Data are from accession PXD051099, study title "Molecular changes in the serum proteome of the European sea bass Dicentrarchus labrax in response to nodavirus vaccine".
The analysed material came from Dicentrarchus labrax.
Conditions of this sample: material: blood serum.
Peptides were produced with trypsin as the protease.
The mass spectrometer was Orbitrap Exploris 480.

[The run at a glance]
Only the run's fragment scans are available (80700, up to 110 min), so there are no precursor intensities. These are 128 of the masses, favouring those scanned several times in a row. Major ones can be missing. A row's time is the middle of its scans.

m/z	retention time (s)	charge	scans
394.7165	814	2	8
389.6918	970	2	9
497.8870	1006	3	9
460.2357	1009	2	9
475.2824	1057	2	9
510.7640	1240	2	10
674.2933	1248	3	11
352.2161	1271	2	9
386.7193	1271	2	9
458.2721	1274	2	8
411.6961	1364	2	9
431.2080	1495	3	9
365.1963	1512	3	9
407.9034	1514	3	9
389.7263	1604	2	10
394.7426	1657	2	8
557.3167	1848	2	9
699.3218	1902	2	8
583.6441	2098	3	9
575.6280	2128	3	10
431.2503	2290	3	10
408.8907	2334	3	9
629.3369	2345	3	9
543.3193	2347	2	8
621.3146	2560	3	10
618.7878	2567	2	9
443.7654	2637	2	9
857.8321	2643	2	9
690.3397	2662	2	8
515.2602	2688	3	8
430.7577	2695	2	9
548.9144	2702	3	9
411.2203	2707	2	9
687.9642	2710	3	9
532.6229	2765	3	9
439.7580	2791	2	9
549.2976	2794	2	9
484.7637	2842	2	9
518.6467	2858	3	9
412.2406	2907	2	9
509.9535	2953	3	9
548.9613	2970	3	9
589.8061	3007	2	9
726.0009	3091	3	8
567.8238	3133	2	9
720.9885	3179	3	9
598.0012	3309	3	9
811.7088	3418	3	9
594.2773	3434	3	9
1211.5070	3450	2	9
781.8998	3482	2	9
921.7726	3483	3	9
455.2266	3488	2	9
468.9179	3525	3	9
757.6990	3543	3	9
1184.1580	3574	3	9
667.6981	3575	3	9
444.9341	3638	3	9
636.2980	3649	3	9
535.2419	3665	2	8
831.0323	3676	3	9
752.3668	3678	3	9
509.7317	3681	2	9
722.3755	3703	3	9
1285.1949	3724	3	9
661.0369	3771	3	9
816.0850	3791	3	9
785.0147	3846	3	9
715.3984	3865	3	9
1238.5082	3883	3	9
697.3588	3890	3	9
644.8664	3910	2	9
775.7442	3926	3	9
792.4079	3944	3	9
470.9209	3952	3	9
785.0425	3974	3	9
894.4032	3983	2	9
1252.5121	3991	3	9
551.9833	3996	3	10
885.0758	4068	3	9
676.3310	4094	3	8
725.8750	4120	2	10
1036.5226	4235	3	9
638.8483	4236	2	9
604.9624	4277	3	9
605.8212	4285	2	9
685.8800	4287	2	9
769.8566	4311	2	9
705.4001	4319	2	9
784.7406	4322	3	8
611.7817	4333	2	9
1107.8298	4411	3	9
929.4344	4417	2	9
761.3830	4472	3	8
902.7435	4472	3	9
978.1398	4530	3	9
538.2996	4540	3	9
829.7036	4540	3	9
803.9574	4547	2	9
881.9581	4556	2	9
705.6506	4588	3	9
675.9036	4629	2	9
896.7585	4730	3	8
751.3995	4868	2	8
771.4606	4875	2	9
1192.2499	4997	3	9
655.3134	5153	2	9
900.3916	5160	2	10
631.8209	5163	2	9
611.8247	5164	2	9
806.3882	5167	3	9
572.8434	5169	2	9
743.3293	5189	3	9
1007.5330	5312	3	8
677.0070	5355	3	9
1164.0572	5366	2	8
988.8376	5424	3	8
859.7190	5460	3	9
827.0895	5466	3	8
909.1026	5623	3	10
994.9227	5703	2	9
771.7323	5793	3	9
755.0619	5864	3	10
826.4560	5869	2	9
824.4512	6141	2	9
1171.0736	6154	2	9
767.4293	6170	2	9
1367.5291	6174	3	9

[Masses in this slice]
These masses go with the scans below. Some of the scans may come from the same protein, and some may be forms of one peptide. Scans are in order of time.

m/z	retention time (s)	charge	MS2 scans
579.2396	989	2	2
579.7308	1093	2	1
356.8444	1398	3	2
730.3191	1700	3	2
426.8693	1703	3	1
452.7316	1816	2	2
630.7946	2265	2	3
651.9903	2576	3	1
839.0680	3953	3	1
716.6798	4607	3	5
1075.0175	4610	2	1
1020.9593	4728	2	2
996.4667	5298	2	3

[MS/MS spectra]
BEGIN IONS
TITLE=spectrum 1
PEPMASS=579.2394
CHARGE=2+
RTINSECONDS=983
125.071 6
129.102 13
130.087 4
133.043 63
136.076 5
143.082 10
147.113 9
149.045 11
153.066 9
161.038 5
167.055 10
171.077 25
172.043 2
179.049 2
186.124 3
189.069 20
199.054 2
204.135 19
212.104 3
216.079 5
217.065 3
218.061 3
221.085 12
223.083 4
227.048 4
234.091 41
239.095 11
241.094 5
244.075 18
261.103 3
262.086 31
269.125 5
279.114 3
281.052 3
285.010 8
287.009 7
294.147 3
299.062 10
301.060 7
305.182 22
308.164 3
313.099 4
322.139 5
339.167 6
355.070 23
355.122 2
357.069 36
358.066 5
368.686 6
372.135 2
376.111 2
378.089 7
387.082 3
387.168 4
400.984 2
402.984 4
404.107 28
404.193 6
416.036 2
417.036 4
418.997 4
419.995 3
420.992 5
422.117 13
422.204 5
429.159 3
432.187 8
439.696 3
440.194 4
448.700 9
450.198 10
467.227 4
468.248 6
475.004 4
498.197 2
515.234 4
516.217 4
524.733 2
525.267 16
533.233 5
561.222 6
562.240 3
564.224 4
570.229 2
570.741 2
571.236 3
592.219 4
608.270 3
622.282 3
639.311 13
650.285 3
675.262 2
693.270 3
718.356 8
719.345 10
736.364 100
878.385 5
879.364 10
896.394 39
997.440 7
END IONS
Annotation:
147.113 → y1
204.135 → y2
305.182 → y3
468.248 → y4
525.267 → y5
639.311 → y6
736.364 → y7
368.686 → y7^2+
896.394 → y8
448.700 → y8^2+
997.440 → y9
262.086 → b2
422.117 → b3
129.102 → y1-18
130.087 → y1-17
186.124 → y2-18
622.282 → y6-17
718.356 → y7-18
878.385 → y8-18
879.364 → y8-17
439.696 → y8-18^2+
244.075 → b2-18
404.107 → b3-18
133.043 → a1
234.091 → a2
570.229 → precursor-18^2+
212.104 → internal PN
269.125 → internal PNG
322.139 → internal GYT
372.135 → internal C(cam)PN
429.159 → internal C(cam)PNG
432.187 → internal PNGY
533.233 → internal PNGYT
136.076 → immonium Y
Assignment: C(cam)TC(cam)PNGYTGK - 99%

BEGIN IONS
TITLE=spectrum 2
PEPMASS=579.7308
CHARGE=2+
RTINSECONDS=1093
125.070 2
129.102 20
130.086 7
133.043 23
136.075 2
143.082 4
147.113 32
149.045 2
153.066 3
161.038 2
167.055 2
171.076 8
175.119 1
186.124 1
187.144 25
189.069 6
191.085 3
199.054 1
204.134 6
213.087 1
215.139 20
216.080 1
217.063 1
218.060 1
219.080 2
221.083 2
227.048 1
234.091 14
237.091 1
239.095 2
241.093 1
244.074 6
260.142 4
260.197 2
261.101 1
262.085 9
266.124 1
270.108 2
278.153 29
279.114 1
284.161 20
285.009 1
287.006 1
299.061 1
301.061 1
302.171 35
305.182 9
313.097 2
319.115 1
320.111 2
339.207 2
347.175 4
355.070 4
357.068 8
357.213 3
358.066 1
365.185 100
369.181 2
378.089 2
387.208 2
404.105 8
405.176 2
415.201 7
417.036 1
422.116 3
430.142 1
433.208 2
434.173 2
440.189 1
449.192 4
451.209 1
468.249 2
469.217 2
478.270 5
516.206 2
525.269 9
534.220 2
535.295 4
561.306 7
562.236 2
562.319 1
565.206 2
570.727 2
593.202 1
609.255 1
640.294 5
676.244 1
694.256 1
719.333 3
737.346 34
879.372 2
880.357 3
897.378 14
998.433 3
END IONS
Against scan 1, the neutral mass is about 0.98 Da heavier. Shared peaks include scan 1's b2, b3, y1, y2, y3, y4 and y5. Shifted by that mass, divided by the ion's charge: that scan's y6 to 640.294, y7 to 737.346, y7^2+ to 369.181, y8 to 897.378, y8^2+ to 449.192.
Annotation:
147.113 → y1
204.134 → y2
305.182 → y3
468.249 → y4
525.269 → y5
640.294 → y6
737.346 → y7
369.181 → y7^2+
897.378 → y8
449.192 → y8^2+
998.433 → y9
262.085 → b2
422.116 → b3
129.102 → y1-18
130.086 → y1-17
186.124 → y2-18
719.333 → y7-18
879.372 → y8-18
880.357 → y8-17
440.189 → y8-18^2+
244.074 → b2-18
404.105 → b3-18
133.043 → a1
234.091 → a2
570.727 → precursor-18^2+
270.108 → internal PN(deam)G
430.142 → internal C(cam)PN(deam)G
534.220 → internal PN(deam)GYT
136.075 → immonium Y
Assignment: C(cam)TC(cam)PN(deam)GYTGK - 99%

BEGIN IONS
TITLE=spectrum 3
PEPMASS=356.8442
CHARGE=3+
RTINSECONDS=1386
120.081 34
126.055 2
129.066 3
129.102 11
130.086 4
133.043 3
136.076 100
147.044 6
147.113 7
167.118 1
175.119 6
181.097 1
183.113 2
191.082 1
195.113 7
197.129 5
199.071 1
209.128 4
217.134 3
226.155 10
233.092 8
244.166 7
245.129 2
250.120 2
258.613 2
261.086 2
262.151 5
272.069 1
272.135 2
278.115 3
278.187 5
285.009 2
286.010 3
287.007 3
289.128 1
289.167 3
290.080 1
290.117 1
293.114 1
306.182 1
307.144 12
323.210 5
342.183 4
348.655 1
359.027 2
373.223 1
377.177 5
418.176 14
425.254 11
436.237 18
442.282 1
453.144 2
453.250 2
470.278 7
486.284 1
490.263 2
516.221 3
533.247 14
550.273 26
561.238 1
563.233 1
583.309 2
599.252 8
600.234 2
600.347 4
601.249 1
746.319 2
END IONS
Annotation:
147.113 → y1
307.144 → y2
599.252 → y4
746.319 → y5
226.155 → b2
323.210 → b3
470.278 → b4
129.102 → y1-18
130.086 → y1-17
290.117 → y2-17
418.176 → y3-18
209.128 → b2-17
306.182 → b3-17
453.250 → b4-17
442.282 → a4
167.118 → internal PP-28
195.113 → internal PP
217.134 → internal PF-28
245.129 → internal PF
272.069 → internal EC(cam)-18
290.080 → internal EC(cam)
293.114 → internal YE
342.183 → internal PPF
453.144 → internal YEC(cam)
120.081 → immonium F
133.043 → immonium C(cam)
136.076 → immonium Y
Assignment: KPPFYEC(cam)K - 99%

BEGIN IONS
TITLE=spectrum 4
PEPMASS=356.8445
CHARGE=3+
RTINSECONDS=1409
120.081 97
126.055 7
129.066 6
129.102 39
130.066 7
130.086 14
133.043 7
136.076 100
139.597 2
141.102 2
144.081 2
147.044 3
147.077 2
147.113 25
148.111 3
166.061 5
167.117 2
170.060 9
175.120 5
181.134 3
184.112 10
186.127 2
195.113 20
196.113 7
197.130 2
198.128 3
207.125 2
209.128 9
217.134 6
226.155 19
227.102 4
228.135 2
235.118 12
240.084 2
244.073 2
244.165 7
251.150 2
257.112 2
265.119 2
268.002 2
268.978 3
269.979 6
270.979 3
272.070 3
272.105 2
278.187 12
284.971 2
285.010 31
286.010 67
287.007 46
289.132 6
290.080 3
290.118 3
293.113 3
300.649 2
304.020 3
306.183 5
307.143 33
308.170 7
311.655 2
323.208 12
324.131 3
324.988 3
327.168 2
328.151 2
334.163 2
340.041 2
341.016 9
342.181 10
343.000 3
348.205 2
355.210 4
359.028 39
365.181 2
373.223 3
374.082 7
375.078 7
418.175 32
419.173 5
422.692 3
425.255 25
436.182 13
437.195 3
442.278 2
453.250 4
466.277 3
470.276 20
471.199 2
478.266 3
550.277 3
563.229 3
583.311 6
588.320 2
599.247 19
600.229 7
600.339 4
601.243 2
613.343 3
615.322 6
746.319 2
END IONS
The same precursor as scan 3 and at about the same time. Shared peaks include that scan's b2, b3, b4, y1, y2, y4 and y5.
Annotation:
147.113 → y1
307.143 → y2
436.182 → y3
599.247 → y4
746.319 → y5
226.155 → b2
323.208 → b3
470.276 → b4
129.102 → y1-18
130.086 → y1-17
289.132 → y2-18
290.118 → y2-17
418.175 → y3-18
209.128 → b2-17
306.183 → b3-17
453.250 → b4-17
615.322 → b5-18
308.170 → b5-18^2+
442.278 → a4
167.117 → internal PP-28
195.113 → internal PP
265.119 → internal YE-28
272.070 → internal EC(cam)-18
290.080 → internal EC(cam)
293.113 → internal YE
342.181 → internal PPF
120.081 → immonium F
133.043 → immonium C(cam)
136.076 → immonium Y
Assignment: KPPFYEC(cam)K - 99%

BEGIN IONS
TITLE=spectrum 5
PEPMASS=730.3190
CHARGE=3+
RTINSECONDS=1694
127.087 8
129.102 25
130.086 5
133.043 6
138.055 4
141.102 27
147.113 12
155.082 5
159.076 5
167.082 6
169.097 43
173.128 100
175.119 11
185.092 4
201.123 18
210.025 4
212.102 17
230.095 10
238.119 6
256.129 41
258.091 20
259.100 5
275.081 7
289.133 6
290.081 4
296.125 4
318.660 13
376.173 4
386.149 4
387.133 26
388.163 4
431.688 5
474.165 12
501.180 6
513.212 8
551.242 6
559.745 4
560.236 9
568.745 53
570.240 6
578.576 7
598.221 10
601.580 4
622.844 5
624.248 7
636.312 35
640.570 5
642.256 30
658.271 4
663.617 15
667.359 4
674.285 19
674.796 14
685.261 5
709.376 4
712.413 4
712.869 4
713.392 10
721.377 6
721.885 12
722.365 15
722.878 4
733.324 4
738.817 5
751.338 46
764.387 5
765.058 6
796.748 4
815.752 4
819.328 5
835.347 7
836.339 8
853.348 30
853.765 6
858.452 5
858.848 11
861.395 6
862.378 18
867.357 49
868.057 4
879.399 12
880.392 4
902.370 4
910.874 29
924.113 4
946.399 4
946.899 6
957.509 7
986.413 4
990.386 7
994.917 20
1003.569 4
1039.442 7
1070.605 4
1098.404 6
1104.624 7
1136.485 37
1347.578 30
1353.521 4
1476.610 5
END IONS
Annotation:
147.113 → y1
636.312 → y6
318.660 → y6^2+
751.338 → y7
376.173 → y7^2+
879.399 → y8
1039.442 → y9
1136.485 → y10
568.745 → y10^2+
1347.578 → y12
674.285 → y12^2+
1476.610 → y13
738.817 → y13^2+
867.357 → y15^2+
910.874 → y16^2+
946.399 → y17^2+
994.917 → y18^2+
663.617 → y18^3+
201.123 → b2
129.102 → y1-18
130.086 → y1-17
733.324 → y7-18
861.395 → y8-18
862.378 → y8-17
431.688 → y8-17^2+
559.745 → y10-18^2+
560.236 → y10-17^2+
858.848 → y15-17^2+
902.370 → y16-17^2+
986.413 → y18-17^2+
173.128 → a2
141.102 → internal PA-28
159.076 → internal AS
167.082 → internal SP-18
169.097 → internal PA
185.092 → internal SP
212.102 → internal PN
230.095 → internal PC(cam)-28
238.119 → internal PAS-18
256.129 → internal PAS
258.091 → internal PC(cam)
289.133 → internal C(cam)K
290.081 → internal C(cam)E
386.149 → internal PC(cam)Q
387.133 → internal PC(cam)E
474.165 → internal SPC(cam)E
513.212 → internal PASPC(cam)
642.256 → internal PASPC(cam)E
133.043 → immonium C(cam)
946.899 → y17^2+ isotope
Assignment: SLPASPC(cam)EPNPC(cam)QN(deam)GGSC(cam)KK - 99%

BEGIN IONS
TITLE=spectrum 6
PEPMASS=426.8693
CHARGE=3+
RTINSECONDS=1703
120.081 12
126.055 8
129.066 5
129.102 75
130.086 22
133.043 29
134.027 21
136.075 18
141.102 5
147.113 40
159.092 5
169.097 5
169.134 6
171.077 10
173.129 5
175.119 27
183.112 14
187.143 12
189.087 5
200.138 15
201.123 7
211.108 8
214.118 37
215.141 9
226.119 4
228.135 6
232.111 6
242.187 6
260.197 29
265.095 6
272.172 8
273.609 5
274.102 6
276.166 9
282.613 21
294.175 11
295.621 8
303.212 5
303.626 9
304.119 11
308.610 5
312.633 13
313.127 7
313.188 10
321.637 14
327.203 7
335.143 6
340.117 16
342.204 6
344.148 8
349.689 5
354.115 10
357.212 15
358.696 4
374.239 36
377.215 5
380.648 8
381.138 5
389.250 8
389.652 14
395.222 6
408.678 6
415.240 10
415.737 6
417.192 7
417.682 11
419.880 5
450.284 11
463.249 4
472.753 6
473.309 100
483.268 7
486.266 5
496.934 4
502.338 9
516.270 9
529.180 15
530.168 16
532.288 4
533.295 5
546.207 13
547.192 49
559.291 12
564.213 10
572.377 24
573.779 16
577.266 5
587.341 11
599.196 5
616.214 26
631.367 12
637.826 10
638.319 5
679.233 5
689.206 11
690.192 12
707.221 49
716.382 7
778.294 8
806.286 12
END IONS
Annotation: no ion series assigned
Assignment: no peptide assigned

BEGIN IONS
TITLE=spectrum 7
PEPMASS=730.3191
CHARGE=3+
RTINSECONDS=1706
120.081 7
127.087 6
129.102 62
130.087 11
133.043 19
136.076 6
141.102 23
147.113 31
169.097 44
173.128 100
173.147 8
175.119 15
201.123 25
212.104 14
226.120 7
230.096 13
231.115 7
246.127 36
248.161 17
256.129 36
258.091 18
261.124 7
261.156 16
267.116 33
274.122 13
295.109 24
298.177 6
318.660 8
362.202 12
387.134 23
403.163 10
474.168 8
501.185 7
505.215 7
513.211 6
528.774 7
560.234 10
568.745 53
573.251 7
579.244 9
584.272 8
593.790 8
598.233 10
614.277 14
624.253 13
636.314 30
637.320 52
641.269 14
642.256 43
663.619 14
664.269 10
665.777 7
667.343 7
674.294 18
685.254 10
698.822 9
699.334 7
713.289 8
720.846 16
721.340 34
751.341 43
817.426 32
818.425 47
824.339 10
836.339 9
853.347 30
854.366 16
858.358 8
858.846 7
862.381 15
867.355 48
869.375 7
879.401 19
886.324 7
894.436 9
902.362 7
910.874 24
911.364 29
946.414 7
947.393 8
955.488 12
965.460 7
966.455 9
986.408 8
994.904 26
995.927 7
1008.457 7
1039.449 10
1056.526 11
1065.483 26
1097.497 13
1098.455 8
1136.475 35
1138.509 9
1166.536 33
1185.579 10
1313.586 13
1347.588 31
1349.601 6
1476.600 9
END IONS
Same precursor as scan 5 and at about the same time. The peaks in common include scan 5's y10, y10^2+, y12, y12^2+, y15^2+, y16^2+, y18^2+ and y18^3+.
Annotation:
147.113 → y1
636.314 → y6
318.660 → y6^2+
751.341 → y7
879.401 → y8
1136.475 → y10
568.745 → y10^2+
1347.588 → y12
674.294 → y12^2+
867.355 → y15^2+
910.874 → y16^2+
994.904 → y18^2+
663.619 → y18^3+
201.123 → b2
298.177 → b3
129.102 → y1-18
130.087 → y1-17
862.381 → y8-17
560.234 → y10-17^2+
665.777 → y12-17^2+
858.358 → y15-18^2+
858.846 → y15-17^2+
902.362 → y16-17^2+
986.408 → y18-17^2+
173.128 → a2
256.129 → internal PAS
387.134 → internal PC(cam)E
474.168 → internal SPC(cam)E
513.211 → internal PASPC(cam)
598.233 → internal PC(cam)EPN
642.256 → internal PASPC(cam)E
133.043 → immonium C(cam)
Assignment: SLPASPC(cam)EPNPC(cam)QN(deam)GGSC(cam)KK - 99%

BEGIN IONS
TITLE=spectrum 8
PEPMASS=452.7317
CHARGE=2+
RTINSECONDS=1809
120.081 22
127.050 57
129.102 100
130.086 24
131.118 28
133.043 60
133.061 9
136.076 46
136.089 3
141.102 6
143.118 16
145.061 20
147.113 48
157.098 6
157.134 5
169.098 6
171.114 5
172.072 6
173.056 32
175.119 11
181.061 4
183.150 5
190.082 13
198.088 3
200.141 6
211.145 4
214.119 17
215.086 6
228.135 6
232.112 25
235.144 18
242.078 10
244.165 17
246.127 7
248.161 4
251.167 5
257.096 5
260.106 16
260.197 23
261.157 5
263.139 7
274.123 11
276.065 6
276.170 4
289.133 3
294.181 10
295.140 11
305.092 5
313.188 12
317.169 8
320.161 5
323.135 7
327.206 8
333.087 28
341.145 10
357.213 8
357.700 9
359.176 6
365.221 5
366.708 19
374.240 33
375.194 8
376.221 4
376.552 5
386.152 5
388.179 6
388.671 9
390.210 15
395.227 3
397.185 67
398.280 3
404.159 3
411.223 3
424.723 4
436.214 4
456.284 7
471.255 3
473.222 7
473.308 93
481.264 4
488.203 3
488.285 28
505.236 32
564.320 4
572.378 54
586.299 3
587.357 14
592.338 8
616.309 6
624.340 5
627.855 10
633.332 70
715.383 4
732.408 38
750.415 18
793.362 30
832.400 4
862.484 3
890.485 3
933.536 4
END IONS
Annotation:
147.113 → y1
260.197 → y2
374.240 → y3
473.308 → y4
572.378 → y5
732.408 → y6
366.708 → y6^2+
173.056 → b2
333.087 → b3
129.102 → y1-18
130.086 → y1-17
357.213 → y3-17
456.284 → y4-17
715.383 → y6-17
145.061 → a2
305.092 → a3
313.188 → internal VVN
327.206 → internal VNL
359.176 → internal C(cam)VV
473.222 → internal C(cam)VVN
133.043 → immonium C(cam)
Assignment: GDC(cam)VVNLK - 99%

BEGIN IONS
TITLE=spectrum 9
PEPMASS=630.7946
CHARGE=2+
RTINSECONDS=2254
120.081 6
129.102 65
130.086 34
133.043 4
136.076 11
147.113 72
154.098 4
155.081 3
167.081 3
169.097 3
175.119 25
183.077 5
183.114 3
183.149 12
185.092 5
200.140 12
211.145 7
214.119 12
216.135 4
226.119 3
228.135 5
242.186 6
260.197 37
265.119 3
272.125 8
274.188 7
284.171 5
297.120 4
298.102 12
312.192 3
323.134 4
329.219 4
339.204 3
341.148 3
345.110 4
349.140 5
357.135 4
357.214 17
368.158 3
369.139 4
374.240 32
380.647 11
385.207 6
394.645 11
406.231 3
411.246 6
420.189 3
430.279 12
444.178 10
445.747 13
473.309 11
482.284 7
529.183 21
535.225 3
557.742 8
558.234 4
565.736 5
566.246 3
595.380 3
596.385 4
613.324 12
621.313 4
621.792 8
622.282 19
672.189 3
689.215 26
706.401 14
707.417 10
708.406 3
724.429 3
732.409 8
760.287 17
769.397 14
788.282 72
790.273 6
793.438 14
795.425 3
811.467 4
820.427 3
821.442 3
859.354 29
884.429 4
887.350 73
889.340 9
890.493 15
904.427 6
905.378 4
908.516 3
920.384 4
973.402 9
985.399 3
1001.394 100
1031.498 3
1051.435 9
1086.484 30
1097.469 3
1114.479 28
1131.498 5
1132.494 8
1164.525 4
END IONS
Compared with scan 8, the neutral mass is about 356.13 Da heavier. Shared peaks include that scan's y1, y2, y3, y4 and y6. Shifted by that mass: that scan's b2 to 529.183 (b5 here), b3 to 689.215 (b6 here).
Annotation:
147.113 → y1
260.197 → y2
374.240 → y3
473.309 → y4
732.409 → y6
357.135 → b3
529.183 → b5
689.215 → b6
345.110 → b6^2+
788.282 → b7
394.645 → b7^2+
887.350 → b8
444.178 → b8^2+
1001.394 → b9
1114.479 → b10
557.742 → b10^2+
129.102 → y1-18
130.086 → y1-17
242.186 → y2-18
357.214 → y3-17
672.189 → b6-17
760.287 → a7
859.354 → a8
973.402 → a9
1086.484 → a10
621.792 → precursor-18^2+
622.282 → precursor-17^2+
200.140 → internal NL-28
214.119 → internal VN
228.135 → internal NL
133.043 → immonium C(cam)
Assignment: C(pyrocam)GRGDC(cam)VVNLK - 70%

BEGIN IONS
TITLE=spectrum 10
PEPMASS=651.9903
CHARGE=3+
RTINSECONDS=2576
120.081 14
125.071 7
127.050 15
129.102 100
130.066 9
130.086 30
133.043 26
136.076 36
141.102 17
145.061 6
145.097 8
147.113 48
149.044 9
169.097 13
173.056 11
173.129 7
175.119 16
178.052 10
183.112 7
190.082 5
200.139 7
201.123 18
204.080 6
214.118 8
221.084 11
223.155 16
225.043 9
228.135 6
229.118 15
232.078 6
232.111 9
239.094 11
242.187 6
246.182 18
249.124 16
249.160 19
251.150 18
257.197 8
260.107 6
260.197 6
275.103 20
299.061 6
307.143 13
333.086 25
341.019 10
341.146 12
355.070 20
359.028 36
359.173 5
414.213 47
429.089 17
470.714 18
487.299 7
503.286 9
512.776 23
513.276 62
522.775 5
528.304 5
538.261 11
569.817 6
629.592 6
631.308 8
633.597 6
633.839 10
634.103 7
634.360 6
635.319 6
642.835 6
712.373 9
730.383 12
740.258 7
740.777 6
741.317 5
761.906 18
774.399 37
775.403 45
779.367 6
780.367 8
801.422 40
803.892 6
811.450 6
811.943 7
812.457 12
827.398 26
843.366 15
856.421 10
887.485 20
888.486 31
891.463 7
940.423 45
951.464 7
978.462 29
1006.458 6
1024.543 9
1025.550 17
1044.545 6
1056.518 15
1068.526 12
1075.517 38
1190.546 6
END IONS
Against scan 8, the neutral mass is about 1049.50 Da heavier. Recurring here: scan 8's b2, b3 and y1. Moved by the same mass, divided by the ion's charge: that scan's y6^2+ to 891.463 (y14^2+ here).
Annotation:
147.113 → y1
307.143 → y2
843.366 → y6
940.423 → y7
470.714 → y7^2+
1068.526 → y8
712.373 → y11^2+
761.906 → y12^2+
811.450 → y13^2+
891.463 → y14^2+
173.056 → b2
333.086 → b3
129.102 → y1-18
130.086 → y1-17
741.317 → b7-17
145.061 → a2
359.173 → internal C(cam)VV
120.081 → immonium F
133.043 → immonium C(cam)
136.076 → immonium Y
Assignment: GDC(cam)VVNLKKPPFYEC(cam)K - 99%

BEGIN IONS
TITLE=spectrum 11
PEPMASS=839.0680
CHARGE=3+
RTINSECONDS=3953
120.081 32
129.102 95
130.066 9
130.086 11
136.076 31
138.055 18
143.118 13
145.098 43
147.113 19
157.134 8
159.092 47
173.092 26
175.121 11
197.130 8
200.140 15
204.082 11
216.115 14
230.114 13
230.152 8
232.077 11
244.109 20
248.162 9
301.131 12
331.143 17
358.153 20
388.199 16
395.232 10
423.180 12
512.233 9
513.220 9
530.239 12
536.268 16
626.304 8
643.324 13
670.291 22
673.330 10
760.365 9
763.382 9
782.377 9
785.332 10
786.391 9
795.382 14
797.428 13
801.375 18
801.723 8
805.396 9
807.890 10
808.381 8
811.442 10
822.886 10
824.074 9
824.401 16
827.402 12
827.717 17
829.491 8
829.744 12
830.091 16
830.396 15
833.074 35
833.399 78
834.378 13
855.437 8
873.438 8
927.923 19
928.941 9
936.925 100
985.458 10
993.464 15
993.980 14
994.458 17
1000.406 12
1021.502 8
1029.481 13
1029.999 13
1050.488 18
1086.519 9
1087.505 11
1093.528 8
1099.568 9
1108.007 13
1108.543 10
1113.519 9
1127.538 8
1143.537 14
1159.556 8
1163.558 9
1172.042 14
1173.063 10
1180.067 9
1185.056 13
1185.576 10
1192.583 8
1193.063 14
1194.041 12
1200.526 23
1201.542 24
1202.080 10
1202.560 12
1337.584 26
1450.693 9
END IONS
Annotation: no ion series assigned
Assignment: no peptide assigned

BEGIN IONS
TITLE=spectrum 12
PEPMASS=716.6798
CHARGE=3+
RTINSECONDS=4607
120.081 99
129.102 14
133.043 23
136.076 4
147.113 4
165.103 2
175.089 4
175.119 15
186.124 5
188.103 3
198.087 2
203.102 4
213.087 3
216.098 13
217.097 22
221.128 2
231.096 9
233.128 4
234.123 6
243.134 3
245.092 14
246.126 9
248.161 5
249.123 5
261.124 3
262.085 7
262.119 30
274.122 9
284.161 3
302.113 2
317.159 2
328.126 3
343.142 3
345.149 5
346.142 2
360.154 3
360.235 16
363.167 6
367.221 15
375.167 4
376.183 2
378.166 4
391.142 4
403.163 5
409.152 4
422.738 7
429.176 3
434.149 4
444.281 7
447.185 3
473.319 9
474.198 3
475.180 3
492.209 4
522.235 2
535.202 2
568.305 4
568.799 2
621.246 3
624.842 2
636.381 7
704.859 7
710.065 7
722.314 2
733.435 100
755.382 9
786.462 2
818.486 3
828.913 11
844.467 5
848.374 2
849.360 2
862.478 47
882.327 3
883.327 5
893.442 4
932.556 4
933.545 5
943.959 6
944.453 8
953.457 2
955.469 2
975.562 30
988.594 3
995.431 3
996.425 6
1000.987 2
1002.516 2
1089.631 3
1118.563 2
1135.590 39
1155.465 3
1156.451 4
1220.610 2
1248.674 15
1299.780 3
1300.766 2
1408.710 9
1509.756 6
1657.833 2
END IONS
Annotation:
175.119 → y1
360.235 → y3
473.319 → y4
636.381 → y5
733.435 → y6
367.221 → y6^2+
862.478 → y7
975.562 → y8
1135.590 → y9
568.305 → y9^2+
1248.674 → y10
624.842 → y10^2+
1408.710 → y11
704.859 → y11^2+
1509.756 → y12
755.382 → y12^2+
828.913 → y13^2+
893.442 → y14^2+
943.959 → y15^2+
1000.987 → y16^2+
262.119 → b2
363.167 → b3
492.209 → b4
844.467 → y7-18
422.738 → y7-18^2+
1118.563 → y9-17
245.092 → b2-17
346.142 → b3-17
474.198 → b4-18
475.180 → b4-17
722.314 → b6-18
883.327 → b7-17
995.431 → b8-18
1155.465 → b9-18
1156.451 → b9-17
234.123 → a2
186.124 → internal GK
188.103 → internal NT-28
198.087 → internal NT-18
203.102 → internal TE-28
213.087 → internal TE-18
216.098 → internal NT
221.128 → internal FT-28
231.096 → internal TE
233.128 → internal PY-28
243.134 → internal IE
246.126 → internal C(cam)L-28
249.123 → internal FT
261.124 → internal PY
262.085 → internal TC(cam)
274.122 → internal C(cam)L
360.154 → internal TEF-18
375.167 → internal TC(cam)L
378.166 → internal TEF
391.142 → internal FTC(cam)-18
403.163 → internal C(cam)IE
409.152 → internal FTC(cam)
434.149 → internal C(cam)LC(cam)
522.235 → internal FTC(cam)L
535.202 → internal TC(cam)LC(cam)
120.081 → immonium F
133.043 → immonium C(cam)
136.076 → immonium Y
944.453 → y15^2+ isotope
Assignment: FNTEFTC(cam)LC(cam)IEPYIGKR - 99%

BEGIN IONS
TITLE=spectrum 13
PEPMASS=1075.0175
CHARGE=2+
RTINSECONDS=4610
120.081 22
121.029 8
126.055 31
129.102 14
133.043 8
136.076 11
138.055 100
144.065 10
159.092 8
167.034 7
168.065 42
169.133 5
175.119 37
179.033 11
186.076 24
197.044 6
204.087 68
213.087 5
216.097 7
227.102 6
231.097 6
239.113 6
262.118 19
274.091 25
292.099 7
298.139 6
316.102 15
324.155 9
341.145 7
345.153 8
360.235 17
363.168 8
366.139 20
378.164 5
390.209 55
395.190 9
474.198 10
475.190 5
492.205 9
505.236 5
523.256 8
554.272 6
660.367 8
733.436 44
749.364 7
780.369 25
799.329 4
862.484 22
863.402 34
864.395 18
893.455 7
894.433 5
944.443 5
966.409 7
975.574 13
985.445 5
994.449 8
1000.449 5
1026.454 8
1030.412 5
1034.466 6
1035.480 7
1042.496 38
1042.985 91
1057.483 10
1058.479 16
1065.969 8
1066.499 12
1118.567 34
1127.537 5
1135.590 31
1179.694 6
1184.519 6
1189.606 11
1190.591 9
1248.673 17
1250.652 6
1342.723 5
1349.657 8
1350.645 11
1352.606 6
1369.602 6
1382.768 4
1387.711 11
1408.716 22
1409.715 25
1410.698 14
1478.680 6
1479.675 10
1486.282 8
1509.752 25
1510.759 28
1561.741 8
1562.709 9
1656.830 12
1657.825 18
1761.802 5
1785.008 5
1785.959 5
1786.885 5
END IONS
Annotation:
175.119 → y1
360.235 → y3
733.436 → y6
862.484 → y7
975.574 → y8
1135.590 → y9
1248.673 → y10
1408.716 → y11
1509.752 → y12
1656.830 → y13
262.118 → b2
363.168 → b3
492.205 → b4
1118.567 → y9-17
345.153 → b3-18
474.198 → b4-18
475.190 → b4-17
378.164 → internal TEF
120.081 → immonium F
133.043 → immonium C(cam)
136.076 → immonium Y
1409.715 → y11 isotope
1510.759 → y12 isotope
1657.825 → y13 isotope
Assignment: FNTEFTC(cam)LC(cam)IEPYIGKR isolated at M+1 - 99%

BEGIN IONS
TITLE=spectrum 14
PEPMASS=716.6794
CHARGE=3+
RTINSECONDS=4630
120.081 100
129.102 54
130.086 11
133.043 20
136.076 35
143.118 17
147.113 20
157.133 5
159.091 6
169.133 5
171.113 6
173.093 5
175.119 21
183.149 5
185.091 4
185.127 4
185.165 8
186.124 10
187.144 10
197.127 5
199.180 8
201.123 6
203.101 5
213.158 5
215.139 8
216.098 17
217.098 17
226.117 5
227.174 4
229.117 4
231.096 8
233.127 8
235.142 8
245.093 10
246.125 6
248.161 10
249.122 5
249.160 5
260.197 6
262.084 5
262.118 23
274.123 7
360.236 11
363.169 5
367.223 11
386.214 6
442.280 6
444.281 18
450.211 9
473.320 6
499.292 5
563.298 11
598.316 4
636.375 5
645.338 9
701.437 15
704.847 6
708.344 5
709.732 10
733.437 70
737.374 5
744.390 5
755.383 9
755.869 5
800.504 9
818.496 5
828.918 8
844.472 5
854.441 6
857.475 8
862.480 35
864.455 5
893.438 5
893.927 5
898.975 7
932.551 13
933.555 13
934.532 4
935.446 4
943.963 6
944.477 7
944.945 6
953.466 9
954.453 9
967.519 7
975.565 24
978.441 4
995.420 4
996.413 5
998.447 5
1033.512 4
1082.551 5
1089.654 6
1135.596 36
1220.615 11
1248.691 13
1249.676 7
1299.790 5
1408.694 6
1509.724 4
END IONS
Same precursor as scan 12 and at about the same time. Recurring here: that scan's y6^2+, y7, y8, y9, y12^2+, y13^2+, y14^2+ and y15^2+.
Annotation:
175.119 → y1
360.236 → y3
473.320 → y4
733.437 → y6
367.223 → y6^2+
862.480 → y7
975.565 → y8
1135.596 → y9
755.383 → y12^2+
828.918 → y13^2+
893.438 → y14^2+
943.963 → y15^2+
262.118 → b2
363.169 → b3
844.472 → y7-18
935.446 → y15-17^2+
245.093 → b2-17
996.413 → b8-17
143.118 → internal IG-28
171.113 → internal IG
186.124 → internal GK
203.101 → internal TE-28
216.098 → internal NT
231.096 → internal TE
246.125 → internal C(cam)L-28
249.122 → internal FT
262.084 → internal TC(cam)
274.123 → internal C(cam)L
120.081 → immonium F
133.043 → immonium C(cam)
136.076 → immonium Y
Assignment: FNTEFTC(cam)LC(cam)IEPYIGKR - 99%

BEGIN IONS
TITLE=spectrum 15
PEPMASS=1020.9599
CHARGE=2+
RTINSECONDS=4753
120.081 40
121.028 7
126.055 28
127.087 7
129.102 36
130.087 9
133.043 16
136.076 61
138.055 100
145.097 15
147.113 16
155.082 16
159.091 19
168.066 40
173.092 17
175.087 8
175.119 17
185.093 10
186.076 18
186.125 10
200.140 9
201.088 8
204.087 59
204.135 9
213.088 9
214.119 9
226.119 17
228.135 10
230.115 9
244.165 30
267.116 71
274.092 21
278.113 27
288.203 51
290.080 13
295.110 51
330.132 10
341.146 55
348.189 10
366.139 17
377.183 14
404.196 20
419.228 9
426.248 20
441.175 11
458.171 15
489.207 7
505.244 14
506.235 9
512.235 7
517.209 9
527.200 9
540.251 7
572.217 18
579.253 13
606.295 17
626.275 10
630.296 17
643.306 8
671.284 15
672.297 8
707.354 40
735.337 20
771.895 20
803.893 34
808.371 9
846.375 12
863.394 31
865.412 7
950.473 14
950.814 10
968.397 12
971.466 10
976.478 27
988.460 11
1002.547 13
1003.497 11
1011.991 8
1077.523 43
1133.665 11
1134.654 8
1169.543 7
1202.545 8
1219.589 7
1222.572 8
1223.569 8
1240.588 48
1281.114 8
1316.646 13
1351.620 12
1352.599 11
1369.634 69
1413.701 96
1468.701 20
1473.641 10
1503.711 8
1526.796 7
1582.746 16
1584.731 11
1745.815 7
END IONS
Annotation: no ion series assigned
Assignment: not identified
Some peaks fit a peptide that may have been co-isolated: MYYNVEYTIQETTC(cam)PK (2+), giving y1 147.113, y2 244.165, b2 295.110, y3 404.196, b3 458.171, y4 505.244, b4 572.217, y5 606.295, b5 671.284, y6 735.337, y7 863.394, y8 976.478, y9 1077.523, y10 1240.588, y11 1369.634, y12 1468.701, y13 1582.746, y14 1745.815

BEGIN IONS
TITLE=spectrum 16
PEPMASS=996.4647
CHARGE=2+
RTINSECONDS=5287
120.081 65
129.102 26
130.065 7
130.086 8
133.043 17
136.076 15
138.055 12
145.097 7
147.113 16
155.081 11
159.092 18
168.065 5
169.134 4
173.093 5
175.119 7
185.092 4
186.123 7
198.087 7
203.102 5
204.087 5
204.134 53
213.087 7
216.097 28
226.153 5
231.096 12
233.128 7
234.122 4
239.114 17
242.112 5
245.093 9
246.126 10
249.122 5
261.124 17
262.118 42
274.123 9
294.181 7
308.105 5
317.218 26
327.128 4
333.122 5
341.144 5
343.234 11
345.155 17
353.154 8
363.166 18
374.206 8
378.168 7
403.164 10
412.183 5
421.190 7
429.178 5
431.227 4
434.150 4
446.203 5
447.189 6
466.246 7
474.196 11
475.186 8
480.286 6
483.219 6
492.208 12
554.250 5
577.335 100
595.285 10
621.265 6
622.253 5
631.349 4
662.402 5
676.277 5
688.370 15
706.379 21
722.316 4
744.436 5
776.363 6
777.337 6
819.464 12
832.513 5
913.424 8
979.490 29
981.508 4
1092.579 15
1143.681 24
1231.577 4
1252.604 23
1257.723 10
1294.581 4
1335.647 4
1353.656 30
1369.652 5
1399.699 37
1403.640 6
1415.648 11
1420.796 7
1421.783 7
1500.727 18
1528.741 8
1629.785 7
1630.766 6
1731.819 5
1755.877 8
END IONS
Against scan 14, the neutral mass is about 156.10 Da lighter. The peaks in common include that scan's b2 and b3. Shifted by that mass: that scan's y3 to 204.134 (y2 here), y4 to 317.218 (y3 here), y6 to 577.335 (y5 here), y7 to 706.379 (y6 here), y8 to 819.464 (y7 here).
Annotation:
147.113 → y1
204.134 → y2
317.218 → y3
480.286 → y4
577.335 → y5
706.379 → y6
819.464 → y7
979.490 → y8
1092.579 → y9
1252.604 → y10
1353.656 → y11
1500.727 → y12
1629.785 → y13
262.118 → b2
363.166 → b3
492.208 → b4
129.102 → y1-18
130.086 → y1-17
186.123 → y2-18
688.370 → y6-18
1335.647 → y11-18
245.093 → b2-17
345.155 → b3-18
474.196 → b4-18
475.186 → b4-17
621.265 → b5-18
622.253 → b5-17
722.316 → b6-18
234.122 → a2
198.087 → internal NT-18
203.102 → internal TE-28
213.087 → internal TE-18
216.097 → internal NT
231.096 → internal TE
233.128 → internal PY-28
246.126 → internal C(cam)L-28
249.122 → internal FT
261.124 → internal PY
274.123 → internal C(cam)L
374.206 → internal PYI
378.168 → internal TEF
403.164 → internal C(cam)IE
431.227 → internal PYIG
434.150 → internal C(cam)LC(cam)
120.081 → immonium F
133.043 → immonium C(cam)
136.076 → immonium Y
Assignment: FNTEFTC(cam)LC(cam)IEPYIGK - 99%

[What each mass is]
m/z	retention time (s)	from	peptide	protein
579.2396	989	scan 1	C(cam)TC(cam)PNGYTGK	a variant or close relative of trypsin (A0A8C4DH66)
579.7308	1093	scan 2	C(cam)TC(cam)PN(deam)GYTGK	a variant or close relative of trypsin (A0A8C4DH66)
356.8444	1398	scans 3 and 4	KPPFYEC(cam)K	trypsin (A0A8C4DH66)
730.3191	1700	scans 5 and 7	SLPASPC(cam)EPNPC(cam)QN(deam)GGSC(cam)KK	a variant or close relative of trypsin (A0A8C4DH66)
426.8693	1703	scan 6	not assigned	-
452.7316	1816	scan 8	GDC(cam)VVNLK	trypsin (A0A8C4DH66)
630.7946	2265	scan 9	C(pyrocam)GRGDC(cam)VVNLK (uncertain)	trypsin (A0A8C4DH66), if the peptide is right
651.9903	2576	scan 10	GDC(cam)VVNLKKPPFYEC(cam)K	trypsin (A0A8C4DH66)
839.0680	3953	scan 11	not assigned	-
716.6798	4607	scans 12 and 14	FNTEFTC(cam)LC(cam)IEPYIGKR	trypsin (A0A8C4DH66)
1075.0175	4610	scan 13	FNTEFTC(cam)LC(cam)IEPYIGKR isolated at M+1	trypsin (A0A8C4DH66)
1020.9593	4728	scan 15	not assigned	-
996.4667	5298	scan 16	FNTEFTC(cam)LC(cam)IEPYIGK	trypsin (A0A8C4DH66)

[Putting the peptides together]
- Scans 1, 2, 3, 4, 5, 7, 8, 10, 12, 13, 14 and 16: 7 peptides of trypsin (A0A8C4DH66) or of its close relatives. Scan 9 may belong here too.